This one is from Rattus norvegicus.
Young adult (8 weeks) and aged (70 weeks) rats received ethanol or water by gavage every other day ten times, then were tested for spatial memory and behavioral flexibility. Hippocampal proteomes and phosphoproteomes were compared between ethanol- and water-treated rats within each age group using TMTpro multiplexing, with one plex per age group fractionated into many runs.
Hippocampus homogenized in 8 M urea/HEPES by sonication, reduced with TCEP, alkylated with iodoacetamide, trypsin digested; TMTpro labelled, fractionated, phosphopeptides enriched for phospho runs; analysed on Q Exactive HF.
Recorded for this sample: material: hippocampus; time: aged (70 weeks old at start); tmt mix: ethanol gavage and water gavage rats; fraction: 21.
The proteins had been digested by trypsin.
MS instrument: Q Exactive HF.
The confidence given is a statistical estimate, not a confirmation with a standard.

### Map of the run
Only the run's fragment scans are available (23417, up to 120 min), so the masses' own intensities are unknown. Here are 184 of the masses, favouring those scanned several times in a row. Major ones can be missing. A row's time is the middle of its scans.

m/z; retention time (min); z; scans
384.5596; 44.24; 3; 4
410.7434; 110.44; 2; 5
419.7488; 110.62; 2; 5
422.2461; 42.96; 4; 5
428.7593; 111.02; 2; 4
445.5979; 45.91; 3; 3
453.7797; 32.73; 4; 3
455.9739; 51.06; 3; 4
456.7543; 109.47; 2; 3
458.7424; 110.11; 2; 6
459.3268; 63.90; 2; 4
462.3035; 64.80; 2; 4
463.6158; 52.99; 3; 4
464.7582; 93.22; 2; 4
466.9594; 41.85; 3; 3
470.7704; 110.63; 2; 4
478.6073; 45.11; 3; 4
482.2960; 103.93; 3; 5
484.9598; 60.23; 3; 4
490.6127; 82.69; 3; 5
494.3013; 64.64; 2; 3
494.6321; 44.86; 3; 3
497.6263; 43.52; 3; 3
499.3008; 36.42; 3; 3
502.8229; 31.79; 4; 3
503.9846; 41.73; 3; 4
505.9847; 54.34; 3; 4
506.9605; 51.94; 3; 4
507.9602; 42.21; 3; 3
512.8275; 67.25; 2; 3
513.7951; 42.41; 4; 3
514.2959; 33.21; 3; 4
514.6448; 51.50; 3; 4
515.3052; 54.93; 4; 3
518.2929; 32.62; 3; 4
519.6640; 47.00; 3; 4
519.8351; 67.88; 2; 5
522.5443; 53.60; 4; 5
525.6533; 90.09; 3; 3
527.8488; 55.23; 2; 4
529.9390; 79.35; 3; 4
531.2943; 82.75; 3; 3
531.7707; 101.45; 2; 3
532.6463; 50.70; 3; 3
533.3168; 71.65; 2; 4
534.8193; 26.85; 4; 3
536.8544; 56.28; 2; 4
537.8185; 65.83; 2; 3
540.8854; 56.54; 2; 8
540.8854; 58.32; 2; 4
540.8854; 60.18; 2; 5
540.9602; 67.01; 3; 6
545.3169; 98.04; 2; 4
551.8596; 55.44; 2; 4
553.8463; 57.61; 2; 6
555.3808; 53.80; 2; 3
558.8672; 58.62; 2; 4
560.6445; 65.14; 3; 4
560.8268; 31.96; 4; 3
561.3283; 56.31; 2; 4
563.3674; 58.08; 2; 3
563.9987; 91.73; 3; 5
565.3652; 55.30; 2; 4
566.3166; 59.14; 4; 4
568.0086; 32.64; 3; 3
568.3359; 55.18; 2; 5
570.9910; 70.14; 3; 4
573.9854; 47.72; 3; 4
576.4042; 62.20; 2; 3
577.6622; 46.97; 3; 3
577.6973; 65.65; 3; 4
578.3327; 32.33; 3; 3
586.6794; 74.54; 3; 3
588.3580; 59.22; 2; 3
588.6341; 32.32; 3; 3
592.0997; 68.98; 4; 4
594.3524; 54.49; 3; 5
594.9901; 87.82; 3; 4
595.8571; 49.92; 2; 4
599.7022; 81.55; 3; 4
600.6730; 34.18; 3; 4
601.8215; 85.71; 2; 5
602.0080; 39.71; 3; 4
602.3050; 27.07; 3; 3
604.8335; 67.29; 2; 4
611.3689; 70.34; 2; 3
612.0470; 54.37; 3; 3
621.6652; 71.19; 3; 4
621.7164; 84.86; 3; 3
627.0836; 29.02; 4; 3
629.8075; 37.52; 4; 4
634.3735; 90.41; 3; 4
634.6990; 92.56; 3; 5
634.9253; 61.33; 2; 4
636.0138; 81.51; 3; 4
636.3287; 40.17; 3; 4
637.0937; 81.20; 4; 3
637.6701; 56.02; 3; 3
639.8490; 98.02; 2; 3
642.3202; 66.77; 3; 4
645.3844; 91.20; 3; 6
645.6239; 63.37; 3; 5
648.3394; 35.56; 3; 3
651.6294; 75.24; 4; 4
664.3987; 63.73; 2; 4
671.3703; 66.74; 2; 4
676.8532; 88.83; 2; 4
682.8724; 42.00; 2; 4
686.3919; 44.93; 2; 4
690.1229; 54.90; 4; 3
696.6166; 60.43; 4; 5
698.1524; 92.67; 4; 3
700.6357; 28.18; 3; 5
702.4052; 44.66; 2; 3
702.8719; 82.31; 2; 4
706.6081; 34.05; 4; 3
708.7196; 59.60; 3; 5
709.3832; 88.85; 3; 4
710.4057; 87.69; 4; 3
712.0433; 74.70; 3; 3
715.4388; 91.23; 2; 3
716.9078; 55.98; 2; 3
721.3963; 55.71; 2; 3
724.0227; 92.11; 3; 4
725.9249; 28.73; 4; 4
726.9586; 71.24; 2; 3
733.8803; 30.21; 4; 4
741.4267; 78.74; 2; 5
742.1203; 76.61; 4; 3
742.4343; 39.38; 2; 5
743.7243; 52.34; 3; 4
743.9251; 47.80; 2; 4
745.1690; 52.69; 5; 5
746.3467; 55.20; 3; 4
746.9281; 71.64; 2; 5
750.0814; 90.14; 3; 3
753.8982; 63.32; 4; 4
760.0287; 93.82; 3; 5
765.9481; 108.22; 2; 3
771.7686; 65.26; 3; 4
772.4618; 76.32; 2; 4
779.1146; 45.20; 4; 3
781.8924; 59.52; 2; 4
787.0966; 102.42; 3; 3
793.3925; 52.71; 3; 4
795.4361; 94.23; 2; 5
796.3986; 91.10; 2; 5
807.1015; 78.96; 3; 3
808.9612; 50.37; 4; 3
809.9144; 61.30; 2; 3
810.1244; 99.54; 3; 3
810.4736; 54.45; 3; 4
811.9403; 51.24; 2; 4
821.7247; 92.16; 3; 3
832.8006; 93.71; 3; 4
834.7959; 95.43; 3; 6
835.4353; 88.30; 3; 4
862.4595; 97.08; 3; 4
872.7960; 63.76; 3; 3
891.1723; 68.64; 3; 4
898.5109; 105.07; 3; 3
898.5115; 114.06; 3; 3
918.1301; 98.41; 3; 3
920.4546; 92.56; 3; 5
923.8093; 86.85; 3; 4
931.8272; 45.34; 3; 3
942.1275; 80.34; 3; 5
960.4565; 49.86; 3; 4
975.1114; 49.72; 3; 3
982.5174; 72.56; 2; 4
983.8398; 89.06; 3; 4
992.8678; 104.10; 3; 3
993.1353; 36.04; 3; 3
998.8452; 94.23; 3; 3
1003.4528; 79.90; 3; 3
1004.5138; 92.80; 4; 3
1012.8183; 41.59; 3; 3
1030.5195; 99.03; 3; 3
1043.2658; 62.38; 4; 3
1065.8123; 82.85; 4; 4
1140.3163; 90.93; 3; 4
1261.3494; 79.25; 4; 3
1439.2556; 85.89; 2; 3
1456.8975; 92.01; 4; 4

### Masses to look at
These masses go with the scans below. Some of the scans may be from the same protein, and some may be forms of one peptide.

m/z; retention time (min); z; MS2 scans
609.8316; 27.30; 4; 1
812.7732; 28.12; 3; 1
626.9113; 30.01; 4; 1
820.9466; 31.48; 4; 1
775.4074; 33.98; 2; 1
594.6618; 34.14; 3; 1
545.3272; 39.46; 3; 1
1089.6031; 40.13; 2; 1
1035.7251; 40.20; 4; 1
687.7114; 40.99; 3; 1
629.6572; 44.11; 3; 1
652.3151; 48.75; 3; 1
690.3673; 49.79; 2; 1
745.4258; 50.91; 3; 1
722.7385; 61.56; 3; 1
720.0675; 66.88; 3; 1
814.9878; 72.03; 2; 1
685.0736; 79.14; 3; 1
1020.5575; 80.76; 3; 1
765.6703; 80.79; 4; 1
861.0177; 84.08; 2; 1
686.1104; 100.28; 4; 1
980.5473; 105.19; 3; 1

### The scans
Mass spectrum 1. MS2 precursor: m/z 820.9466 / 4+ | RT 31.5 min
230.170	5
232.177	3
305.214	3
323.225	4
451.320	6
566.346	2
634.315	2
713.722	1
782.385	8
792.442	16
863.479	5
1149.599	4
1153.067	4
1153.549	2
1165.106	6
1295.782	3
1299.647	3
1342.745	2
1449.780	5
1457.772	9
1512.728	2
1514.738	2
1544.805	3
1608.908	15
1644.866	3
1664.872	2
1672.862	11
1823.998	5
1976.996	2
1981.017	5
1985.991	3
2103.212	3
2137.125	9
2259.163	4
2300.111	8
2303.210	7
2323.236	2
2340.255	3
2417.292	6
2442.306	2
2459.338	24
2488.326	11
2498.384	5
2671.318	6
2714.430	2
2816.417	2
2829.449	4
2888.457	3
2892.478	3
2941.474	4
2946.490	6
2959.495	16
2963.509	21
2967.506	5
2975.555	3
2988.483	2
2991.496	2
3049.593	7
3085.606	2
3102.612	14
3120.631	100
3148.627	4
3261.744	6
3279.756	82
Peak labels:
- y1, 451.32
- y2, 566.35
- y4, 792.44
- y5, 863.48
- y6, 1295.78
- y9, 1608.91
- y11, 1824.00
- b5, 782.39
- b7, 1342.75
- b8, 1457.77
- b9, 1544.81
- b10, 1672.86
- b13, 1985.99
- a10, 1644.87
- cleaved tag, 305.21
Candidates, best first:
1. [+304.2071]-SSSTDQK[+304.2071]DSQPSEK[+304.2071]APEDK[+304.2071] - 0.99
From: Neurofilament heavy polypeptide (Nefh, P16884)

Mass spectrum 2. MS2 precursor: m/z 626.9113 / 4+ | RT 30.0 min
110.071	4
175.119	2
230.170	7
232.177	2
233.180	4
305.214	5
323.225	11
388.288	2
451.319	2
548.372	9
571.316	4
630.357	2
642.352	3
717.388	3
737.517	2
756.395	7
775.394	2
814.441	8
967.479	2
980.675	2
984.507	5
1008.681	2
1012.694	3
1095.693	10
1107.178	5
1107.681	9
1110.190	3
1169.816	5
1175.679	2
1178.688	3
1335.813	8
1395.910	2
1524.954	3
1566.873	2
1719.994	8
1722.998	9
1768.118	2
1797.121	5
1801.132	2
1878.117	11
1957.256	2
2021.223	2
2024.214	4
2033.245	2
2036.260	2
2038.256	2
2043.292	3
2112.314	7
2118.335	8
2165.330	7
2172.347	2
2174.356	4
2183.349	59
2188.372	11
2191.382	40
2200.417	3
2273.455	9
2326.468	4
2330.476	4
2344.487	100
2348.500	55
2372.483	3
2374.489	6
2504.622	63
Peak labels:
- y1, 451.32
- y2, 548.37
- y3, 980.68
- y6, 1335.81
- y7, 1768.12
- b1, 737.52
- b2, 1169.82
- b4, 1395.91
- b5, 1524.95
- b6, 1957.26
- p, 2504.62
- cleaved tag, 305.21
Candidates, best first:
1. [+304.2071]-K[+304.2071]K[+304.2071]PEEK[+304.2071]PK[+304.2071] - 0.90
From: Neurofilament heavy polypeptide (Nefh, P16884)

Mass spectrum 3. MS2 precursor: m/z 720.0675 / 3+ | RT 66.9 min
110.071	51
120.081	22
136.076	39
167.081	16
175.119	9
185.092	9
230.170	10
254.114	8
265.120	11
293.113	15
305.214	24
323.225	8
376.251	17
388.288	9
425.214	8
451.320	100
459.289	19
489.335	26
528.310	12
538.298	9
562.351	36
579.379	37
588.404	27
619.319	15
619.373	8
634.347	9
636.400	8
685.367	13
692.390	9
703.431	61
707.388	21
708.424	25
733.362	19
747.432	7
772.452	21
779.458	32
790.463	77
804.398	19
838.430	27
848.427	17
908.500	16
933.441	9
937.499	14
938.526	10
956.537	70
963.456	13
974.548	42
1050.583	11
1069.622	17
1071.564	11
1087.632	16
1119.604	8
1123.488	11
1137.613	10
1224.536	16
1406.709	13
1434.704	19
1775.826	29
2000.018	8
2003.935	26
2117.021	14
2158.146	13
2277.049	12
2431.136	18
Peak labels:
- y1, 451.32
- y2, 579.38
- y3, 708.42
- y4, 779.46
- y5, 908.50
- y6, 1071.56
- b1, 376.25
- b2, 489.34
- b3, 588.40
- b4, 703.43
- b5, 790.46
- b7, 974.55
- b8, 1087.63
- y2-NH3, 562.35
- b5-H2O, 772.45
- b7-H2O, 956.54
- b8-H2O, 1069.62
- int SP-H2O, 167.08
- int SP, 185.09
- int YE-CO, 265.12
- int YE, 293.11
- Y immonium, 136.08
- cleaved tag, 305.21
Candidates, best first:
1. [+304.2071]-AIVDSPSIYEAEQK[+304.2071] - 0.99
From: Adhesion G protein-coupled receptor L2 (Adgrl2, O88923)

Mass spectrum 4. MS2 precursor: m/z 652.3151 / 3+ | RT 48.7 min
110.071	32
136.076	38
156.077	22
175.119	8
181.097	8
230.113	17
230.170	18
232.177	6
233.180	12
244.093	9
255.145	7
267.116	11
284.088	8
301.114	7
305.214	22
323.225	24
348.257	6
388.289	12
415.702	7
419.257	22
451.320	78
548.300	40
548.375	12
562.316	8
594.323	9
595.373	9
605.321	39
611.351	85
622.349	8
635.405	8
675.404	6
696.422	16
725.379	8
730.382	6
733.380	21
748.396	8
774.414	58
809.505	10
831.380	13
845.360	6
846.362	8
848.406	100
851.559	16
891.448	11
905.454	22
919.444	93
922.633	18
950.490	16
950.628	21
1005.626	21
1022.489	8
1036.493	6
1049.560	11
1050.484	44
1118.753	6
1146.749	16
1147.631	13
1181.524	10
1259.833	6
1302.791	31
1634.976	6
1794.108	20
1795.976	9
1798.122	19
Peak labels:
- y1, 451.32
- y2, 611.35
- y3, 774.41
- y4, 905.45
- y5, 1036.49
- b1, 419.26
- b2, 548.30
- b3, 605.32
- b4, 733.38
- b5, 848.41
- b6, 919.44
- b7, 1050.48
- b8, 1181.52
- y2-NH3, 594.32
- b5-NH3, 831.38
- a6, 891.45
- a7, 1022.49
- int QD, 244.09
- int GQD, 301.11
- Y immonium, 136.08
- cleaved tag, 305.21
Candidates, best first:
1. [+304.2071]-NEGQDAMMYC[+57.0215]K[+304.2071] - 0.99
From: Neuroplastin (Nptn, P97546)

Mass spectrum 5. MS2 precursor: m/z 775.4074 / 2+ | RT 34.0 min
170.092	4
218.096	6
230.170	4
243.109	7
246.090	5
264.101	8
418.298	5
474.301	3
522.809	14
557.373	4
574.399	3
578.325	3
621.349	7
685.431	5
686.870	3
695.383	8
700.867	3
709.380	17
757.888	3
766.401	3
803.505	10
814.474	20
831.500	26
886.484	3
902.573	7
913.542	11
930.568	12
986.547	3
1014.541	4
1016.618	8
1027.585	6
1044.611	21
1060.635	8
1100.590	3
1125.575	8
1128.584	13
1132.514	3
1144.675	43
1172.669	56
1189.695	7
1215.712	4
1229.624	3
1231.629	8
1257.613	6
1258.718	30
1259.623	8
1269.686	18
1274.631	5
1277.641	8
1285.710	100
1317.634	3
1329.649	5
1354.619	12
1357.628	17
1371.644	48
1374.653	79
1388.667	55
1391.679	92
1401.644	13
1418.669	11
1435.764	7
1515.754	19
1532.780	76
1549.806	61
Peak labels:
- y2, 264.10
- y9, 1132.51
- b1, 418.30
- b2, 574.40
- b4, 831.50
- b5, 930.57
- b6, 1044.61
- b6 2+, 522.81
- b7, 1172.67
- b9 2+, 709.38
- y2-H2O, 246.09
- b2-NH3, 557.37
- b3-NH3, 685.43
- b4-NH3, 814.47
- b5-NH3, 913.54
- b6-NH3, 1027.59
- b7-NH3 2+, 578.33
- b8-NH3, 1269.69
- b9-NH3 2+, 700.87
- a4, 803.51
- a5, 902.57
- a6, 1016.62
- a7, 1144.68
- p-H2O 2+, 766.40
- p, 1549.81
Candidates, best first:
1. [+304.2071]-LRQEVNQNMN - 0.99
From: Mitochondrial import receptor subunit TOM34 (Tomm34, Q3KRD5)

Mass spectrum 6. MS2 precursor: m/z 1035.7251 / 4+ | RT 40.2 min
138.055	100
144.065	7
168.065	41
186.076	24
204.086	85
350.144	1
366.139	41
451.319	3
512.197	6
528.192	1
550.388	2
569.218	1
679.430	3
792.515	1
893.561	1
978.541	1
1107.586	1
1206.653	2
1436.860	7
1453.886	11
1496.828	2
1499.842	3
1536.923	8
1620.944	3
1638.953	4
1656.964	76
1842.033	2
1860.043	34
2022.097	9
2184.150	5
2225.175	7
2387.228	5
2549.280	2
Peak labels:
- y1, 451.32
- y2, 550.39
- y3, 679.43
- y4, 792.52
- y5, 893.56
- HexNAc fragment oxonium, 138.06
- HexNAc fragment oxonium, 144.07
- HexNAc-2H2O oxonium, 168.07
- HexNAc-H2O oxonium, 186.08
- HexNAc oxonium, 204.09
- HexHexNAc oxonium, 366.14
- HexHexNAcFuc oxonium, 512.20
- Hex2HexNAc oxonium, 528.19
- Y0, 1453.89
- Y1, 1656.96
- Y2, 1860.04
- Y3, 2022.10
- Y4, 2184.15
Candidates, best first:
1. [+304.2071]-ANATIEVK[+304.2071] plus an N-glycan near 2686 Da; its composition is open - 0.90
From: Neuroplastin (Nptn, P97546)

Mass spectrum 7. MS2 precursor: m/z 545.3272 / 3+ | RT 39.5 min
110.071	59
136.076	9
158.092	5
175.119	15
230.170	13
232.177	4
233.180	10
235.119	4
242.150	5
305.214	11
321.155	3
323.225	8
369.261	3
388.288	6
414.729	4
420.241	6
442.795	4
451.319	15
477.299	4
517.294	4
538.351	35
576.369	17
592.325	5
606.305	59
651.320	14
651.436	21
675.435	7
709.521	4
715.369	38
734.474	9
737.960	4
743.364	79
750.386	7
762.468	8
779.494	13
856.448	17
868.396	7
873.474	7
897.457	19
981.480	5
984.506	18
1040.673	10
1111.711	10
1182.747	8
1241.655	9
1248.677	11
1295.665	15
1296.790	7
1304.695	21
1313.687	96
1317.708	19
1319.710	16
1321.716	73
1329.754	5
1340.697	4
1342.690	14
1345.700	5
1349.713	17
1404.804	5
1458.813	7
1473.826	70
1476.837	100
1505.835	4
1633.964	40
Peak labels:
- y1, 175.12
- y6, 651.32
- y7, 750.39
- y8, 897.46
- b1 2+, 369.26
- b2 2+, 442.80
- b4, 1040.67
- b5, 1111.71
- b6, 1182.75
- b7, 1296.79
- y1-NH3, 158.09
- y2-NH3, 321.16
- a1, 709.52
- p, 1633.96
- Y immonium, 136.08
- cleaved tag, 305.21
Candidates, best first:
1. [+304.2071]-K[+304.2071]FVGAANYR - 0.90
From: Jouberin (Ahi1, Q6DTM3)
Probable co-eluting peptide: [+304.2071]-EGDHLQISK[+304.2071] (3+, m/z 545.65): y1 451.32, y2 538.35, b3 606.31, y3 651.44, b4 743.36, y4 779.49, b5 856.45, b6 984.51

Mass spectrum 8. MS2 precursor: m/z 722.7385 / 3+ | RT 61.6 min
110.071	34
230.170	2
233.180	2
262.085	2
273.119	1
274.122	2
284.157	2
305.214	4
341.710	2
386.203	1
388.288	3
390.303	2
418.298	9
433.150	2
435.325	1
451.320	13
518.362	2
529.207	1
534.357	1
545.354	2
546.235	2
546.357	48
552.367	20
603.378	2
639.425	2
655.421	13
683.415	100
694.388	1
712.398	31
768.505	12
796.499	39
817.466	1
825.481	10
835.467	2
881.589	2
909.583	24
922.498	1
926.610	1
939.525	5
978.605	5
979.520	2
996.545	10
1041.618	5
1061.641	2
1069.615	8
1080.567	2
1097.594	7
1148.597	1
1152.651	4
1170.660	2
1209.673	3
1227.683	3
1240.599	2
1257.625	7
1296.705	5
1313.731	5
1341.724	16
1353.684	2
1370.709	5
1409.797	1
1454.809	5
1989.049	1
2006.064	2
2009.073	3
Peak labels:
- y1, 451.32
- y2, 552.37
- y3, 712.40
- y4, 825.48
- y5, 939.53
- y6, 996.55
- y7, 1097.59
- y8, 1257.63
- y9, 1370.71
- b1, 418.30
- b2, 546.36
- b3, 683.42
- b4, 796.50
- b5, 909.58
- b6, 1069.62
- b7, 1170.66
- b8, 1227.68
- b9, 1341.72
- b10, 1454.81
- y2-H2O, 534.36
- y3-H2O, 694.39
- y5-NH3, 922.50
- y6-NH3, 979.52
- y7-NH3, 1080.57
- y8-NH3, 1240.60
- y9-NH3, 1353.68
- b7-H2O, 1152.65
- b8-H2O, 1209.67
- a1, 390.30
- a2, 518.36
- a3, 655.42
- a4, 768.51
- a5, 881.59
- a6, 1041.62
- a9, 1313.73
- int C[+57.0215]T, 262.09
- int TGN, 273.12
- int LC[+57.0215], 274.12
- int TGNL, 386.20
- int C[+57.0215]TGN, 433.15
- H immonium, 110.07
- cleaved tag, 305.21
Candidates, best first:
1. [+304.2071]-IQHILC[+57.0215]TGNLC[+57.0215]TK[+304.2071] - 0.99
From: Vacuolar protein sorting-associated protein 29 (Vps29, B2RZ78)

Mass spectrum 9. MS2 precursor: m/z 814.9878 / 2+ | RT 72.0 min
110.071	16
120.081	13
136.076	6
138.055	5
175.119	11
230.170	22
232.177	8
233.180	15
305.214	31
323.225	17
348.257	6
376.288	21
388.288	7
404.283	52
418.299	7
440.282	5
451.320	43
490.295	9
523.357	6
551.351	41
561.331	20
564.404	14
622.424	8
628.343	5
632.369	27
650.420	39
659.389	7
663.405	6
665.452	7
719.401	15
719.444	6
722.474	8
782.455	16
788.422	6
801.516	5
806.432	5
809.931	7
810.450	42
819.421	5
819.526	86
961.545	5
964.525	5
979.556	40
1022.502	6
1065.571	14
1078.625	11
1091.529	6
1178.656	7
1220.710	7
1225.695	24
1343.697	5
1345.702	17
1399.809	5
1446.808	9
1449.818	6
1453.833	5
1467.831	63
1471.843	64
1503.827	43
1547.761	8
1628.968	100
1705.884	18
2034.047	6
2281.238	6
Peak labels:
- y1, 451.32
- y2, 564.40
- y3, 665.45
- y4, 722.47
- y5, 819.53
- y6, 979.56
- y7, 1078.63
- y8, 1225.70
- b1, 404.28
- b2, 551.35
- b3, 650.42
- b4, 810.45
- b6, 964.53
- b7, 1065.57
- b8, 1178.66
- y5-H2O, 801.52
- y6-H2O, 961.55
- a1, 376.29
- a2, 523.36
- a3, 622.42
- a4, 782.46
- p, 1628.97
- F immonium, 120.08
- cleaved tag, 305.21
Candidates, best first:
1. [+304.2071]-VFVC[+57.0215]PGTLK[+304.2071] - 0.99
From: Adhesion G protein-coupled receptor L2 (Adgrl2, O88923)

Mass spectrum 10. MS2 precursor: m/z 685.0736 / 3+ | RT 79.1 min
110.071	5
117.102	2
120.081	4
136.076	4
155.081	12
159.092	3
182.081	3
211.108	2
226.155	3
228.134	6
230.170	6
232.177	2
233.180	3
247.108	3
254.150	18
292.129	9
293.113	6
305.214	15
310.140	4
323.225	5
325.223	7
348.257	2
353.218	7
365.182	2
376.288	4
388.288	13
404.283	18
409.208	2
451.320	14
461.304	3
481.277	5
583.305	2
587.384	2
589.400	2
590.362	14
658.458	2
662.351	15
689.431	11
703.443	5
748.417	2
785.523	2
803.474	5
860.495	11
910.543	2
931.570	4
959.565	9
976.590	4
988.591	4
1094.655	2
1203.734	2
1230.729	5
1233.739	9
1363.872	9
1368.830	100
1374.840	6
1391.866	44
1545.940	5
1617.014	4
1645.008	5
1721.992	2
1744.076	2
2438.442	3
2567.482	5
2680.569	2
Peak labels:
- y1, 182.08
- y2, 310.14
- y3, 409.21
- y6, 662.35
- y7, 1094.66
- b1, 404.28
- b2, 590.36
- b3, 689.43
- b4, 803.47
- b5, 860.50
- b6, 959.57
- b7, 1391.87
- b9, 1545.94
- b10, 1645.01
- b11, 1744.08
- y2-H2O, 292.13
- y2-NH3, 293.11
- b7-NH3, 1374.84
- a1, 376.29
- a6, 931.57
- a7, 1363.87
- a10, 1617.01
- int PGV, 254.15
- int PGVV, 353.22
- int PGVVQ, 481.28
- int K[+304.2071]PG, 587.38
- int GVK[+304.2071], 589.40
- int NGVK[+304.2071], 703.44
- Y immonium, 136.08
- W immonium, 159.09
- cleaved tag, 305.21
Candidates, best first:
1. [+304.2071]-VWVNGVK[+304.2071]PGVVQY - 0.99
From: CAP-Gly domain-containing linker protein 2 (Clip2, O55156)

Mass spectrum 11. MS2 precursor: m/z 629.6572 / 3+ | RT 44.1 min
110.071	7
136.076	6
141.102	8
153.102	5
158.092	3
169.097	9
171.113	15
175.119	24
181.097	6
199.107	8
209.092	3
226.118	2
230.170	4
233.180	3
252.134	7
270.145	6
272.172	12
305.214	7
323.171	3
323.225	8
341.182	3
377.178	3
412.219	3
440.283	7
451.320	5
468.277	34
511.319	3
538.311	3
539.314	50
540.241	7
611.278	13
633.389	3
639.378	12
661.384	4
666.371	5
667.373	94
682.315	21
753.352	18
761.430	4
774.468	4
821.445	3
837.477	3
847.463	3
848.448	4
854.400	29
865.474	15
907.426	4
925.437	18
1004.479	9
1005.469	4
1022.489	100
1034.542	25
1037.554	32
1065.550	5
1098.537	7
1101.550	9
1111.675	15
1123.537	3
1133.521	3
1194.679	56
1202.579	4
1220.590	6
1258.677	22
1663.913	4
Peak labels:
- y1, 175.12
- y3, 377.18
- y4, 540.24
- y5, 611.28
- y6, 682.32
- y7, 753.35
- y8, 854.40
- y9, 925.44
- y10, 1022.49
- y11, 1123.54
- y12, 1220.59
- b1, 468.28
- b2, 539.31
- b3, 667.37
- b5, 865.47
- y1-NH3, 158.09
- y9-H2O, 907.43
- y10-H2O, 1004.48
- y10-NH3, 1005.47
- y12-H2O, 1202.58
- b5-H2O, 847.46
- b5-NH3, 848.45
- b10-H2O, 1258.68
- a1, 440.28
- a2, 511.32
- a3, 639.38
- a5, 837.48
- int PA-CO, 141.10
- int PA, 169.10
- int PT-CO, 171.11
- int PT-H2O, 181.10
- int PT, 199.11
- int QP, 226.12
- int TPA-H2O, 252.13
- int TPA, 270.15
- int PATA, 341.18
- int PATAA, 412.22
- Y immonium, 136.08
- cleaved tag, 305.21
Candidates, best first:
1. [+304.2071]-YAQPTPATAAAYSDR - 0.99
From: RNA binding protein fox-1 homolog 1 (Rbfox1, A0ABK0LAL5)

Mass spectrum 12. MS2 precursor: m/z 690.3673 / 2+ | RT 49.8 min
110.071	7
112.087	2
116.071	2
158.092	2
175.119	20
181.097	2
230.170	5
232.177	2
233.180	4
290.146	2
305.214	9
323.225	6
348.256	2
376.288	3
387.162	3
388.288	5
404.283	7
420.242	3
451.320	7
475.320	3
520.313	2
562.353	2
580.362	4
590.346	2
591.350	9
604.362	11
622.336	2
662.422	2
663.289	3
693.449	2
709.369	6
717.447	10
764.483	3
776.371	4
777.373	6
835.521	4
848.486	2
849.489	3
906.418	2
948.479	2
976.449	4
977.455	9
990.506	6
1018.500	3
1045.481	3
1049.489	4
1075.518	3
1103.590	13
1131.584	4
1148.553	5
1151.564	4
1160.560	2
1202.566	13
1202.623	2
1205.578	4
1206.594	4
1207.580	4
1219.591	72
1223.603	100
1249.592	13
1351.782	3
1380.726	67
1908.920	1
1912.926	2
Peak labels:
- y1, 175.12
- y2, 290.15
- y5, 663.29
- y6, 776.37
- y8, 976.45
- b1, 404.28
- b2, 475.32
- b3, 604.36
- b4, 717.45
- b5, 848.49
- y1-NH3, 158.09
- y3-NH3, 387.16
- a1, 376.29
- R-NH3 immonium, 112.09
- cleaved tag, 305.21
Candidates, best first:
1. [+304.2071]-VAEIMQNDR - 0.90
From: Protein phosphatase 1L (Ppm1l, A6J5N2)

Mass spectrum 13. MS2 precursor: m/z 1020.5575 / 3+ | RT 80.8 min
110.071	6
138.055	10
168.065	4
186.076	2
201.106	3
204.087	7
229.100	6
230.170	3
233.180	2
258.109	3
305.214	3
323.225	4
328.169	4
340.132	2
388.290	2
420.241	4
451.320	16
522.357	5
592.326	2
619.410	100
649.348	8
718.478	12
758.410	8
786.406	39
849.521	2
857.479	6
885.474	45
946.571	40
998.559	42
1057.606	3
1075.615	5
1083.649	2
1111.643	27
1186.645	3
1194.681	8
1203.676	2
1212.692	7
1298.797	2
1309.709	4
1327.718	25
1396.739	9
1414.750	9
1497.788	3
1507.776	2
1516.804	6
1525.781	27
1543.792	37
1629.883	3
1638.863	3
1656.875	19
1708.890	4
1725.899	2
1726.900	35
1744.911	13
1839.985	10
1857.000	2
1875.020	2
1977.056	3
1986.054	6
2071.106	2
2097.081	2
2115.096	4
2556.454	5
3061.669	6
Peak labels:
- y1, 451.32
- y2, 522.36
- y3, 619.41
- y4, 718.48
- y5, 849.52
- y6, 946.57
- y7, 1075.62
- y8, 1203.68
- b1, 420.24
- b3, 592.33
- b4, 649.35
- b5, 786.41
- b6, 885.47
- b7, 998.56
- b8, 1111.64
- b9, 1212.69
- b10, 1327.72
- b11, 1414.75
- b12, 1543.79
- b13, 1656.88
- b15, 1857.00
- y7-H2O, 1057.61
- y8-NH3, 1186.65
- b9-H2O, 1194.68
- b10-H2O, 1309.71
- b11-H2O, 1396.74
- b12-H2O, 1525.78
- b13-H2O, 1638.86
- b14-H2O, 1725.90
- b17-NH3, 2097.08
- a5, 758.41
- a6, 857.48
- a8, 1083.65
- int PM-CO, 201.11
- int PM, 229.10
- int QE, 258.11
- int PMV, 328.17
- H immonium, 110.07
- cleaved tag, 305.21
Candidates, best first:
1. [+304.2071]-DATGHVLLTDSELSLQEPMVPAK[+304.2071] - 0.99
From: Liprin-alpha-4 (Ppfia4, Q91Z80)

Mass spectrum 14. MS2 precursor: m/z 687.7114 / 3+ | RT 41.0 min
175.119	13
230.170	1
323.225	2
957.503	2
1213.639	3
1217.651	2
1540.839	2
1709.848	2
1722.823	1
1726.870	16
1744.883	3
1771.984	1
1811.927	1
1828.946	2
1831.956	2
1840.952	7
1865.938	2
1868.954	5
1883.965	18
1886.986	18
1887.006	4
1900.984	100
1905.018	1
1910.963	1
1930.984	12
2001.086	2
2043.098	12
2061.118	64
Peak labels:
- y1, 175.12
- y8, 957.50
- b10, 1771.98
- b11, 1887.01
- p, 2061.12
Candidates, best first:
1. [+304.2071]-SEK[+304.2071]EQLQALNDR plus a sodium ion in place of a proton (+21.982 Da), site not determined - 0.40
From: Neurofilament heavy polypeptide (Nefh, P16884), if the peptide is right

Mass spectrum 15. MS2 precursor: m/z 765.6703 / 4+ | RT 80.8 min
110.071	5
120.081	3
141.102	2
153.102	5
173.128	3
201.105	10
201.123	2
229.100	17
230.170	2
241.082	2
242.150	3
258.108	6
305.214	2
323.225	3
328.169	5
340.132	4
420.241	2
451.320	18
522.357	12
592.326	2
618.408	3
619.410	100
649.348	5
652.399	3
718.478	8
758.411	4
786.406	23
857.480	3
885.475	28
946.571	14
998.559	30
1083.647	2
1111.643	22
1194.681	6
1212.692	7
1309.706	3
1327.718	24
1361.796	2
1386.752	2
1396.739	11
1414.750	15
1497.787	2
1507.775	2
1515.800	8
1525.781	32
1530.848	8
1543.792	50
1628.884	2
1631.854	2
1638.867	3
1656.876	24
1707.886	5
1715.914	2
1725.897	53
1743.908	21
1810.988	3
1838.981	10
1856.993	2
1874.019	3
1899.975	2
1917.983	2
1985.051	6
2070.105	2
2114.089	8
The same neutral mass as scan 13, in a different charge state and at about the same time. The peaks in common include that scan's b12, b13, b15, y1, y2, y3, y4 and y6.
Peak labels:
- y1, 451.32
- y2, 522.36
- y3, 619.41
- y4, 718.48
- y6, 946.57
- b1, 420.24
- b3, 592.33
- b4, 649.35
- b5, 786.41
- b6, 885.48
- b7, 998.56
- b8, 1111.64
- b9, 1212.69
- b10, 1327.72
- b11, 1414.75
- b12, 1543.79
- b13, 1656.88
- b14, 1743.91
- b15, 1856.99
- b16, 1985.05
- b17, 2114.09
- y10-NH3, 1386.75
- y12-NH3, 1628.88
- y13-NH3, 1715.91
- b9-H2O, 1194.68
- b10-H2O, 1309.71
- b11-H2O, 1396.74
- b12-H2O, 1525.78
- b13-H2O, 1638.87
- b14-H2O, 1725.90
- b15-H2O, 1838.98
- a5, 758.41
- a6, 857.48
- a8, 1083.65
- a12, 1515.80
- int LS-CO, 173.13
- int PM-CO, 201.11
- int LS, 201.12
- int PM, 229.10
- int LQ, 242.15
- int QE, 258.11
- int PMV, 328.17
- H immonium, 110.07
- cleaved tag, 305.21
Candidates, best first:
1. [+304.2071]-DATGHVLLTDSELSLQEPMVPAK[+304.2071] - 0.99
From: Liprin-alpha-4 (Ppfia4, Q91Z80)

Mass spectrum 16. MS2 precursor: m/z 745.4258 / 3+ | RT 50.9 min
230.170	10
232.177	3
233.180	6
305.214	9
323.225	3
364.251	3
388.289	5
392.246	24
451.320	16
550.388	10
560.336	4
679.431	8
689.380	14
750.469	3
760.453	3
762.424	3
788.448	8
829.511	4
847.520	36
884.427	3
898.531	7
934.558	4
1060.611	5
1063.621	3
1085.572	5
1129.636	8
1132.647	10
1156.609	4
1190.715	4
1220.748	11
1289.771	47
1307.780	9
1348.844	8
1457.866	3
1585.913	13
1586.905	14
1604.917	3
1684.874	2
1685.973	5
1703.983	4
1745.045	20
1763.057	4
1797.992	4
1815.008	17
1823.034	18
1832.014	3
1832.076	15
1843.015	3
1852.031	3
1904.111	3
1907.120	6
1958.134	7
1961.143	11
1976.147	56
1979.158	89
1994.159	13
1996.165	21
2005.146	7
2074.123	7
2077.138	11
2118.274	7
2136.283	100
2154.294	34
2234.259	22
Peak labels:
- y1, 451.32
- y2, 550.39
- y3, 679.43
- y4, 750.47
- y5, 847.52
- y11, 1843.02
- b1, 392.25
- b3, 560.34
- b4, 689.38
- b5, 788.45
- b6, 1220.75
- b10, 1684.87
- y5-H2O, 829.51
- y7-H3PO4, 1348.84
- y11-H3PO4, 1745.05
- b7-H3PO4, 1289.77
- b9-H3PO4, 1457.87
- b10-H3PO4, 1586.91
- b11-H3PO4, 1685.97
- a1, 364.25
- a5, 760.45
- p, 2234.26
- cleaved tag, 305.21
Candidates, best first:
1. [+304.2071]-SPAEVK[+304.2071]S[+79.9663]PAEVK[+304.2071] - 0.99
From: Neurofilament heavy polypeptide (Nefh, P16884)

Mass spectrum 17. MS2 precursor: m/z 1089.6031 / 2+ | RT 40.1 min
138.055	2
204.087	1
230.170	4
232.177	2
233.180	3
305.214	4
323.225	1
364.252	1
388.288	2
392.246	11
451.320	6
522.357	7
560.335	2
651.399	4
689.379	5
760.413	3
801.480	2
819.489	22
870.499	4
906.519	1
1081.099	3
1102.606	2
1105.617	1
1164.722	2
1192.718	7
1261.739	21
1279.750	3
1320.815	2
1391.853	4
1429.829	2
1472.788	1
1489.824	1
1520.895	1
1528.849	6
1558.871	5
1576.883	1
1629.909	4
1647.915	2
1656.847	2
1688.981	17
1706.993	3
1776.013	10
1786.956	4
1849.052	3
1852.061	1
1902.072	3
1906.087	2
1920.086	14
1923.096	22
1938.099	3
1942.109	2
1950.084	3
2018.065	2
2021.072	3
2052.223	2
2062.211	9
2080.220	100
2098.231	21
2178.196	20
Peak labels:
- y1, 451.32
- y2, 522.36
- y3, 651.40
- y5, 819.49
- y8, 1489.82
- y11, 1786.96
- b1, 392.25
- b3, 560.34
- b4, 689.38
- b5, 760.41
- b6, 1192.72
- b10, 1656.85
- y5-H2O, 801.48
- y7-H3PO4, 1320.82
- y8-H3PO4, 1391.85
- y8-NH3, 1472.79
- y9-H3PO4, 1520.90
- y11-H3PO4, 1688.98
- b7-H3PO4, 1261.74
- b9-H3PO4, 1429.83
- b10-H3PO4, 1558.87
- b11-H3PO4, 1629.91
- a1, 364.25
- a6, 1164.72
- p-NH3 2+, 1081.10
- p, 2178.20
- cleaved tag, 305.21
Candidates, best first:
1. [+304.2071]-SPAEAK[+304.2071]S[+79.9663]PAEAK[+304.2071] - 0.99
From: Neurofilament heavy polypeptide (Nefh, P16884)

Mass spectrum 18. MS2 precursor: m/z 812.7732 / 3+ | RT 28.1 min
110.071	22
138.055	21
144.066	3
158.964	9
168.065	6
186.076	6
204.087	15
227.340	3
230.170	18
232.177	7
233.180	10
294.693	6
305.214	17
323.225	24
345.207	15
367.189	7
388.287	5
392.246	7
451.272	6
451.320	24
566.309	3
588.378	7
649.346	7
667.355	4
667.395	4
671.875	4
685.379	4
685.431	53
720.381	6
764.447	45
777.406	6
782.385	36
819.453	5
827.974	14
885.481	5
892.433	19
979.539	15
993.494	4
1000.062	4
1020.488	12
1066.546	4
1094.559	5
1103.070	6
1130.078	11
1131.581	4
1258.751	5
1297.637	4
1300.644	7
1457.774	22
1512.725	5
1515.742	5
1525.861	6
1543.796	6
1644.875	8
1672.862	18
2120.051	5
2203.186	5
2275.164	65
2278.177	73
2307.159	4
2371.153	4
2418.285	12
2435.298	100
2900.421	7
Compared with scan 1, the neutral mass is about 844.46 Da lighter. Shared peaks include that scan's b5, b8, b10 and y1. Shifted by that mass: that scan's y9 to 764.45 (y4 here), y11 to 979.54 (y6 here).
Peak labels:
- y1, 451.32
- y3, 667.40
- y4, 764.45
- y6, 979.54
- y7, 1094.56
- y10 2+, 885.48
- b1, 392.25
- b3, 566.31
- b4, 667.36
- b5, 782.39
- b7 2+, 671.88
- b8, 1457.77
- b10, 1672.86
- b13 2+, 993.49
- y9-NH3 2+, 819.45
- b4-H2O, 649.35
- b6-H2O, 892.43
- b8-H2O 2+, 720.38
- a10, 1644.88
- cleaved tag, 305.21
Candidates, best first:
1. [+304.2071]-SSSTDQK[+304.2071]DSQPSEK[+304.2071] - 0.99
From: Neurofilament heavy polypeptide (Nefh, P16884)

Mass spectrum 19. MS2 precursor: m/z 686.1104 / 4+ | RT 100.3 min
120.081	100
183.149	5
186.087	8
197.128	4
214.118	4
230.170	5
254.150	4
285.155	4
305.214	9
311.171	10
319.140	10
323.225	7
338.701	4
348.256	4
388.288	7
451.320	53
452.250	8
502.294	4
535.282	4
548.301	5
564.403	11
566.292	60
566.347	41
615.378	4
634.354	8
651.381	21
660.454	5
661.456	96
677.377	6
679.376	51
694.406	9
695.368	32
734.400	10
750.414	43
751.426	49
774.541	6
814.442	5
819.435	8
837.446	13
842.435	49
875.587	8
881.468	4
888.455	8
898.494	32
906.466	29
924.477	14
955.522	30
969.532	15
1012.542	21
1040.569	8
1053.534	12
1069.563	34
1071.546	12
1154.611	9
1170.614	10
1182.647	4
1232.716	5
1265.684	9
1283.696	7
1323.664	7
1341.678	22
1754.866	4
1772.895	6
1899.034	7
Peak labels:
- y1, 451.32
- y2, 566.35
- y3, 694.41
- y4, 751.43
- y5, 898.49
- y6, 969.53
- y7, 1040.57
- y8, 1154.61
- b1, 452.25
- b2, 566.29
- b3, 679.38
- b4, 750.41
- b5, 837.45
- b6, 924.48
- b7, 1071.55
- b8, 1170.61
- b10, 1341.68
- b14, 1772.90
- y3-NH3, 677.38
- y3-H2O 2+, 338.70
- y4-NH3, 734.40
- y5-NH3, 881.47
- b2-CH4SO, 502.29
- b3-CH4SO, 615.38
- b5-H2O, 819.44
- b6-H2O, 906.47
- b7-H2O, 1053.53
- b10-H2O, 1323.66
- a3, 651.38
- int NA, 186.09
- int VN, 214.12
- int VNA, 285.16
- int NGF, 319.14
- F immonium, 120.08
- cleaved tag, 305.21
Candidates, best first:
1. [+304.2071]-M[+15.9949]NLASSFVNGFVNAAFGQDK[+304.2071] - 0.99
From: 26S proteasome non-ATPase regulatory subunit 2 (Psmd2, Q4FZT9)

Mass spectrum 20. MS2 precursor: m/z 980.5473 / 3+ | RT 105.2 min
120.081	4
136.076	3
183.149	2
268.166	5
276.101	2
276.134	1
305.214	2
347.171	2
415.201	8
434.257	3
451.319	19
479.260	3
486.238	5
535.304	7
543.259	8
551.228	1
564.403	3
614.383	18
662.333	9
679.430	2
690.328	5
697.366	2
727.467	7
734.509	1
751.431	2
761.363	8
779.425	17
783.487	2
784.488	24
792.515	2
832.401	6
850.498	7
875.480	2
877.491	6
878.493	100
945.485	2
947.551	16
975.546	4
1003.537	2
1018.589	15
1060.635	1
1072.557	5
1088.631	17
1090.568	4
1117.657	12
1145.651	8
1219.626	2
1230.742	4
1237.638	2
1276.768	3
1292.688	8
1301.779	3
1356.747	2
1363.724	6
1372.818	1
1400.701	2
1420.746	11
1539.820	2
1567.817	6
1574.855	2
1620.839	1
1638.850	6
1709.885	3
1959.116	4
Peak labels:
- y1, 451.32
- y2, 614.38
- y3, 727.47
- y4, 784.49
- y5, 947.55
- y6, 1018.59
- y7, 1117.66
- y8, 1230.74
- y9, 1301.78
- y10, 1372.82
- b1, 434.26
- b2, 535.30
- b4, 779.43
- b5, 878.49
- b6, 975.55
- b7, 1088.63
- b8, 1145.65
- b9, 1292.69
- b10, 1363.72
- b11, 1420.75
- b12, 1567.82
- b13, 1638.85
- b14, 1709.89
- b11-CH4SO, 1356.75
- b13-CH4SO, 1574.86
- b13-H2O, 1620.84
- a4, 751.43
- a5, 850.50
- a7, 1060.64
- a12, 1539.82
- int PIG, 268.17
- int GM[+15.9949]A, 276.10
- int AGF, 276.13
- int AGFA, 347.17
- int PIGM[+15.9949], 415.20
- int PIGM[+15.9949]A, 486.24
- int PIGM[+15.9949]AG, 543.26
- F immonium, 120.08
- Y immonium, 136.08
- cleaved tag, 305.21
Candidates, best first:
1. [+304.2071]-ETPFVPIGM[+15.9949]AGFAAIVAYGLYK[+304.2071] - 0.99
From: HIG1 domain family member 1A, mitochondrial (Higd1a, Q8VH49)
Probable co-eluting peptide: [+304.2071]-IINDDQSFYADVYLEDGLIK[+304.2071] (3+, m/z 980.52): y2 564.40, y4 734.51, b5 875.48, b6 1003.54, b7 1090.57, b8 1237.64, b9 1400.70

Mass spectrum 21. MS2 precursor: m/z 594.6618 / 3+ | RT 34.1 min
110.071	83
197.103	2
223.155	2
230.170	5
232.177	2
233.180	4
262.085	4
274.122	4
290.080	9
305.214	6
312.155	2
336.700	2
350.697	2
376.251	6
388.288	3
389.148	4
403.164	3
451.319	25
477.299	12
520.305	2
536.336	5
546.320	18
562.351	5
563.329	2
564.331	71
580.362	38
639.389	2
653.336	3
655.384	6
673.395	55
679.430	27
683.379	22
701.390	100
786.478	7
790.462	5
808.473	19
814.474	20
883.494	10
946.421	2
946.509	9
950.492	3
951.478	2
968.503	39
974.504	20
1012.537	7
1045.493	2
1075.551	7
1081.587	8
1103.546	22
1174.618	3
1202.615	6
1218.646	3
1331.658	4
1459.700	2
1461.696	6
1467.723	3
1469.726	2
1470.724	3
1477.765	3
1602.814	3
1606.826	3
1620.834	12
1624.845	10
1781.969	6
Peak labels:
- y1, 451.32
- y2, 580.36
- y3, 679.43
- y4, 808.47
- y5, 968.50
- y6, 1081.59
- y7, 1218.65
- y8 2+, 653.34
- b1, 376.25
- b2, 477.30
- b3, 564.33
- b4, 701.39
- b5, 814.47
- b6, 974.50
- b7, 1103.55
- b8, 1202.62
- b9, 1331.66
- y2-H2O, 562.35
- y4-H2O, 790.46
- y5-H2O, 950.49
- y5-NH3, 951.48
- b3-H2O, 546.32
- b4-H2O, 683.38
- a3, 536.34
- a4, 673.40
- a5, 786.48
- a6, 946.51
- a7, 1075.55
- a8, 1174.62
- p, 1781.97
- int C[+57.0215]E-CO, 262.09
- int IC[+57.0215], 274.12
- int C[+57.0215]E, 290.08
- int C[+57.0215]EV, 389.15
- int IC[+57.0215]E, 403.16
- H immonium, 110.07
- cleaved tag, 305.21
Candidates, best first:
1. [+304.2071]-ATSHIC[+57.0215]EVEK[+304.2071] - 0.99
From: CAP-Gly domain-containing linker protein 2 (Clip2, O55156)

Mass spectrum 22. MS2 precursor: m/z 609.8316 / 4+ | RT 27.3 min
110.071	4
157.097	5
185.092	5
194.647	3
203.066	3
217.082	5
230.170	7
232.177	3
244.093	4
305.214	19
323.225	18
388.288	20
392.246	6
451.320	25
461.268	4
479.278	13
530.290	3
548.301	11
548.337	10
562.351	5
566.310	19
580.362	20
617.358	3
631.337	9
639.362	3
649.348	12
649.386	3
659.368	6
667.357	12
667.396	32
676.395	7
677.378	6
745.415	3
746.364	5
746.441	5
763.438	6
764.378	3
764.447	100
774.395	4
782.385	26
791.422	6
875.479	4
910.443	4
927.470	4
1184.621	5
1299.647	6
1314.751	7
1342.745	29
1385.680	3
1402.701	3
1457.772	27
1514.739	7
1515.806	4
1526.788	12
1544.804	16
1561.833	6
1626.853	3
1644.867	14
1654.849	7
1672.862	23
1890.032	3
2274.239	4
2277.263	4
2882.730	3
The same neutral mass as scan 18, at another charge. The peaks in common include scan 18's b3, b4, b5, b8, b10, y1, y3 and y4.
Peak labels:
- y1, 451.32
- y2, 580.36
- y3, 667.40
- y4, 764.45
- b1, 392.25
- b2, 479.28
- b3, 566.31
- b4, 667.36
- b5, 782.39
- b6, 910.44
- b7, 1342.75
- b8, 1457.77
- b9, 1544.80
- b10, 1672.86
- y2-H2O, 562.35
- y3-H2O, 649.39
- y4-H2O, 746.44
- y5-NH3, 875.48
- b2-H2O, 461.27
- b3-H2O, 548.30
- b4-H2O, 649.35
- b5-H2O, 764.38
- b9-H2O, 1526.79
- b10-H2O, 1654.85
- a4, 639.36
- a7, 1314.75
- a10, 1644.87
- int PS-CO, 157.10
- int PS, 185.09
- int DS, 203.07
- int TD, 217.08
- int DQ, 244.09
- int K[+304.2071]D, 548.34
- int DQK[+304.2071], 676.40
- int DQK[+304.2071]D, 791.42
- cleaved tag, 305.21
Candidates, best first:
1. [+304.2071]-SSSTDQK[+304.2071]DSQPSEK[+304.2071] - 0.99
From: Neurofilament heavy polypeptide (Nefh, P16884)

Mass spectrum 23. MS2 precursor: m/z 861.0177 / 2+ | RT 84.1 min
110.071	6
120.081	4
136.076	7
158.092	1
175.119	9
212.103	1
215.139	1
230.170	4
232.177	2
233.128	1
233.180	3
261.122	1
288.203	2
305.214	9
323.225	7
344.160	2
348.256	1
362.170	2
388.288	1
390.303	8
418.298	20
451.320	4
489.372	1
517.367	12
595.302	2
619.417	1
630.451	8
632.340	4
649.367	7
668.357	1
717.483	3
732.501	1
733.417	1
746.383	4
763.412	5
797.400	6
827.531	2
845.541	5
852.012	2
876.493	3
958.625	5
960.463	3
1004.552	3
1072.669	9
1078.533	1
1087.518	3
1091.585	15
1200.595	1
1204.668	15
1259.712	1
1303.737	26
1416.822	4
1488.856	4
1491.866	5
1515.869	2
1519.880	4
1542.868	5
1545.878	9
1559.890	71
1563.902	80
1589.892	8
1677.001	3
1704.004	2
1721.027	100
Peak labels:
- y1, 175.12
- y2, 288.20
- y5, 649.37
- y6, 763.41
- y7, 876.49
- y8, 1004.55
- y9, 1091.59
- y10, 1204.67
- y11, 1303.74
- b1, 418.30
- b2, 517.37
- b3, 630.45
- b4, 717.48
- b5, 845.54
- b6, 958.63
- b7, 1072.67
- y1-NH3, 158.09
- y5-NH3, 632.34
- y6-NH3, 746.38
- b5-H2O, 827.53
- a1, 390.30
- a2, 489.37
- p-H2O 2+, 852.01
- p, 1721.03
- int PYT-H2O, 344.16
- int PYT, 362.17
- Y immonium, 136.08
- cleaved tag, 305.21
Candidates, best first:
1. [+304.2071]-IVISQLNPYTLR - 0.99
From: Adhesion G protein-coupled receptor L2 (Adgrl2, O88923) (or a close relative)

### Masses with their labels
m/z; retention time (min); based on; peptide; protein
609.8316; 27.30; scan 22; [+304.2071]-SSSTDQK[+304.2071]DSQPSEK[+304.2071]; Nefh
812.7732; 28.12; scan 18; [+304.2071]-SSSTDQK[+304.2071]DSQPSEK[+304.2071]; Nefh
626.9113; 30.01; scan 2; [+304.2071]-K[+304.2071]K[+304.2071]PEEK[+304.2071]PK[+304.2071]; Nefh
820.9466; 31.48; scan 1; [+304.2071]-SSSTDQK[+304.2071]DSQPSEK[+304.2071]APEDK[+304.2071]; Nefh
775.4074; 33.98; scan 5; [+304.2071]-LRQEVNQNMN; Tomm34
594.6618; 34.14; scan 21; [+304.2071]-ATSHIC[+57.0215]EVEK[+304.2071]; Clip2
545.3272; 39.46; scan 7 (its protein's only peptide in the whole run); [+304.2071]-K[+304.2071]FVGAANYR; Ahi1 (rests on one peptide)
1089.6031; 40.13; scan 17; [+304.2071]-SPAEAK[+304.2071]S[+79.9663]PAEAK[+304.2071]; Nefh
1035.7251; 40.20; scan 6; [+304.2071]-ANATIEVK[+304.2071] plus an N-glycan near 2686 Da; its composition is open; Nptn
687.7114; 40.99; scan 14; [+304.2071]-SEK[+304.2071]EQLQALNDR plus a sodium ion in place of a proton (+21.982 Da), site not determined (only a guess); Nefh, if the peptide is right
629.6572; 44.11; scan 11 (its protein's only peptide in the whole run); [+304.2071]-YAQPTPATAAAYSDR; Rbfox1 (rests on one peptide)
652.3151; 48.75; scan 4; [+304.2071]-NEGQDAMMYC[+57.0215]K[+304.2071]; Nptn
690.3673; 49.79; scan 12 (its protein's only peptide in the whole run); [+304.2071]-VAEIMQNDR; Ppm1l (rests on one peptide)
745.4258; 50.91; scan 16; [+304.2071]-SPAEVK[+304.2071]S[+79.9663]PAEVK[+304.2071]; Nefh
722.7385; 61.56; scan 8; [+304.2071]-IQHILC[+57.0215]TGNLC[+57.0215]TK[+304.2071]; Vps29
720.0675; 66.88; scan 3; [+304.2071]-AIVDSPSIYEAEQK[+304.2071]; Adgrl2
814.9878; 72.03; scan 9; [+304.2071]-VFVC[+57.0215]PGTLK[+304.2071]; Adgrl2
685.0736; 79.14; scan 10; [+304.2071]-VWVNGVK[+304.2071]PGVVQY; Clip2
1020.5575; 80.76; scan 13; [+304.2071]-DATGHVLLTDSELSLQEPMVPAK[+304.2071]; Ppfia4
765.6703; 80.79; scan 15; [+304.2071]-DATGHVLLTDSELSLQEPMVPAK[+304.2071]; Ppfia4
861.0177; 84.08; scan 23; [+304.2071]-IVISQLNPYTLR; Adgrl2 (or a close relative)
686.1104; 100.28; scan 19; [+304.2071]-M[+15.9949]NLASSFVNGFVNAAFGQDK[+304.2071]; Psmd2
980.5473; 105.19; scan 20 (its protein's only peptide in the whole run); [+304.2071]-ETPFVPIGM[+15.9949]AGFAAIVAYGLYK[+304.2071]; Higd1a (rests on one peptide)

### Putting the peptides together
- Scans 1, 2, 16, 17, 18 and 22: 5 peptides of Neurofilament heavy polypeptide (Nefh, P16884). These scans cover residues 516-527, 534-545, 1014-1021 and 1048-1066 of its 1072 residues. Scan 14 may belong here too.
- Scans 3, 9 and 23: 3 peptides of Adhesion G protein-coupled receptor L2 (Adgrl2, O88923). These scans cover residues 137-159 and 290-301 of its 1487 residues. 1 of the peptides could also come from a close relative.
- Scans 4 and 6: 2 peptides of Neuroplastin (Nptn, P97546). These scans cover residues 227-234 and 249-259 of its 393 residues.
- Scans 10 and 21: 2 peptides of CAP-Gly domain-containing linker protein 2 (Clip2, O55156). These scans cover residues 86-98 and 386-395 of its 1046 residues.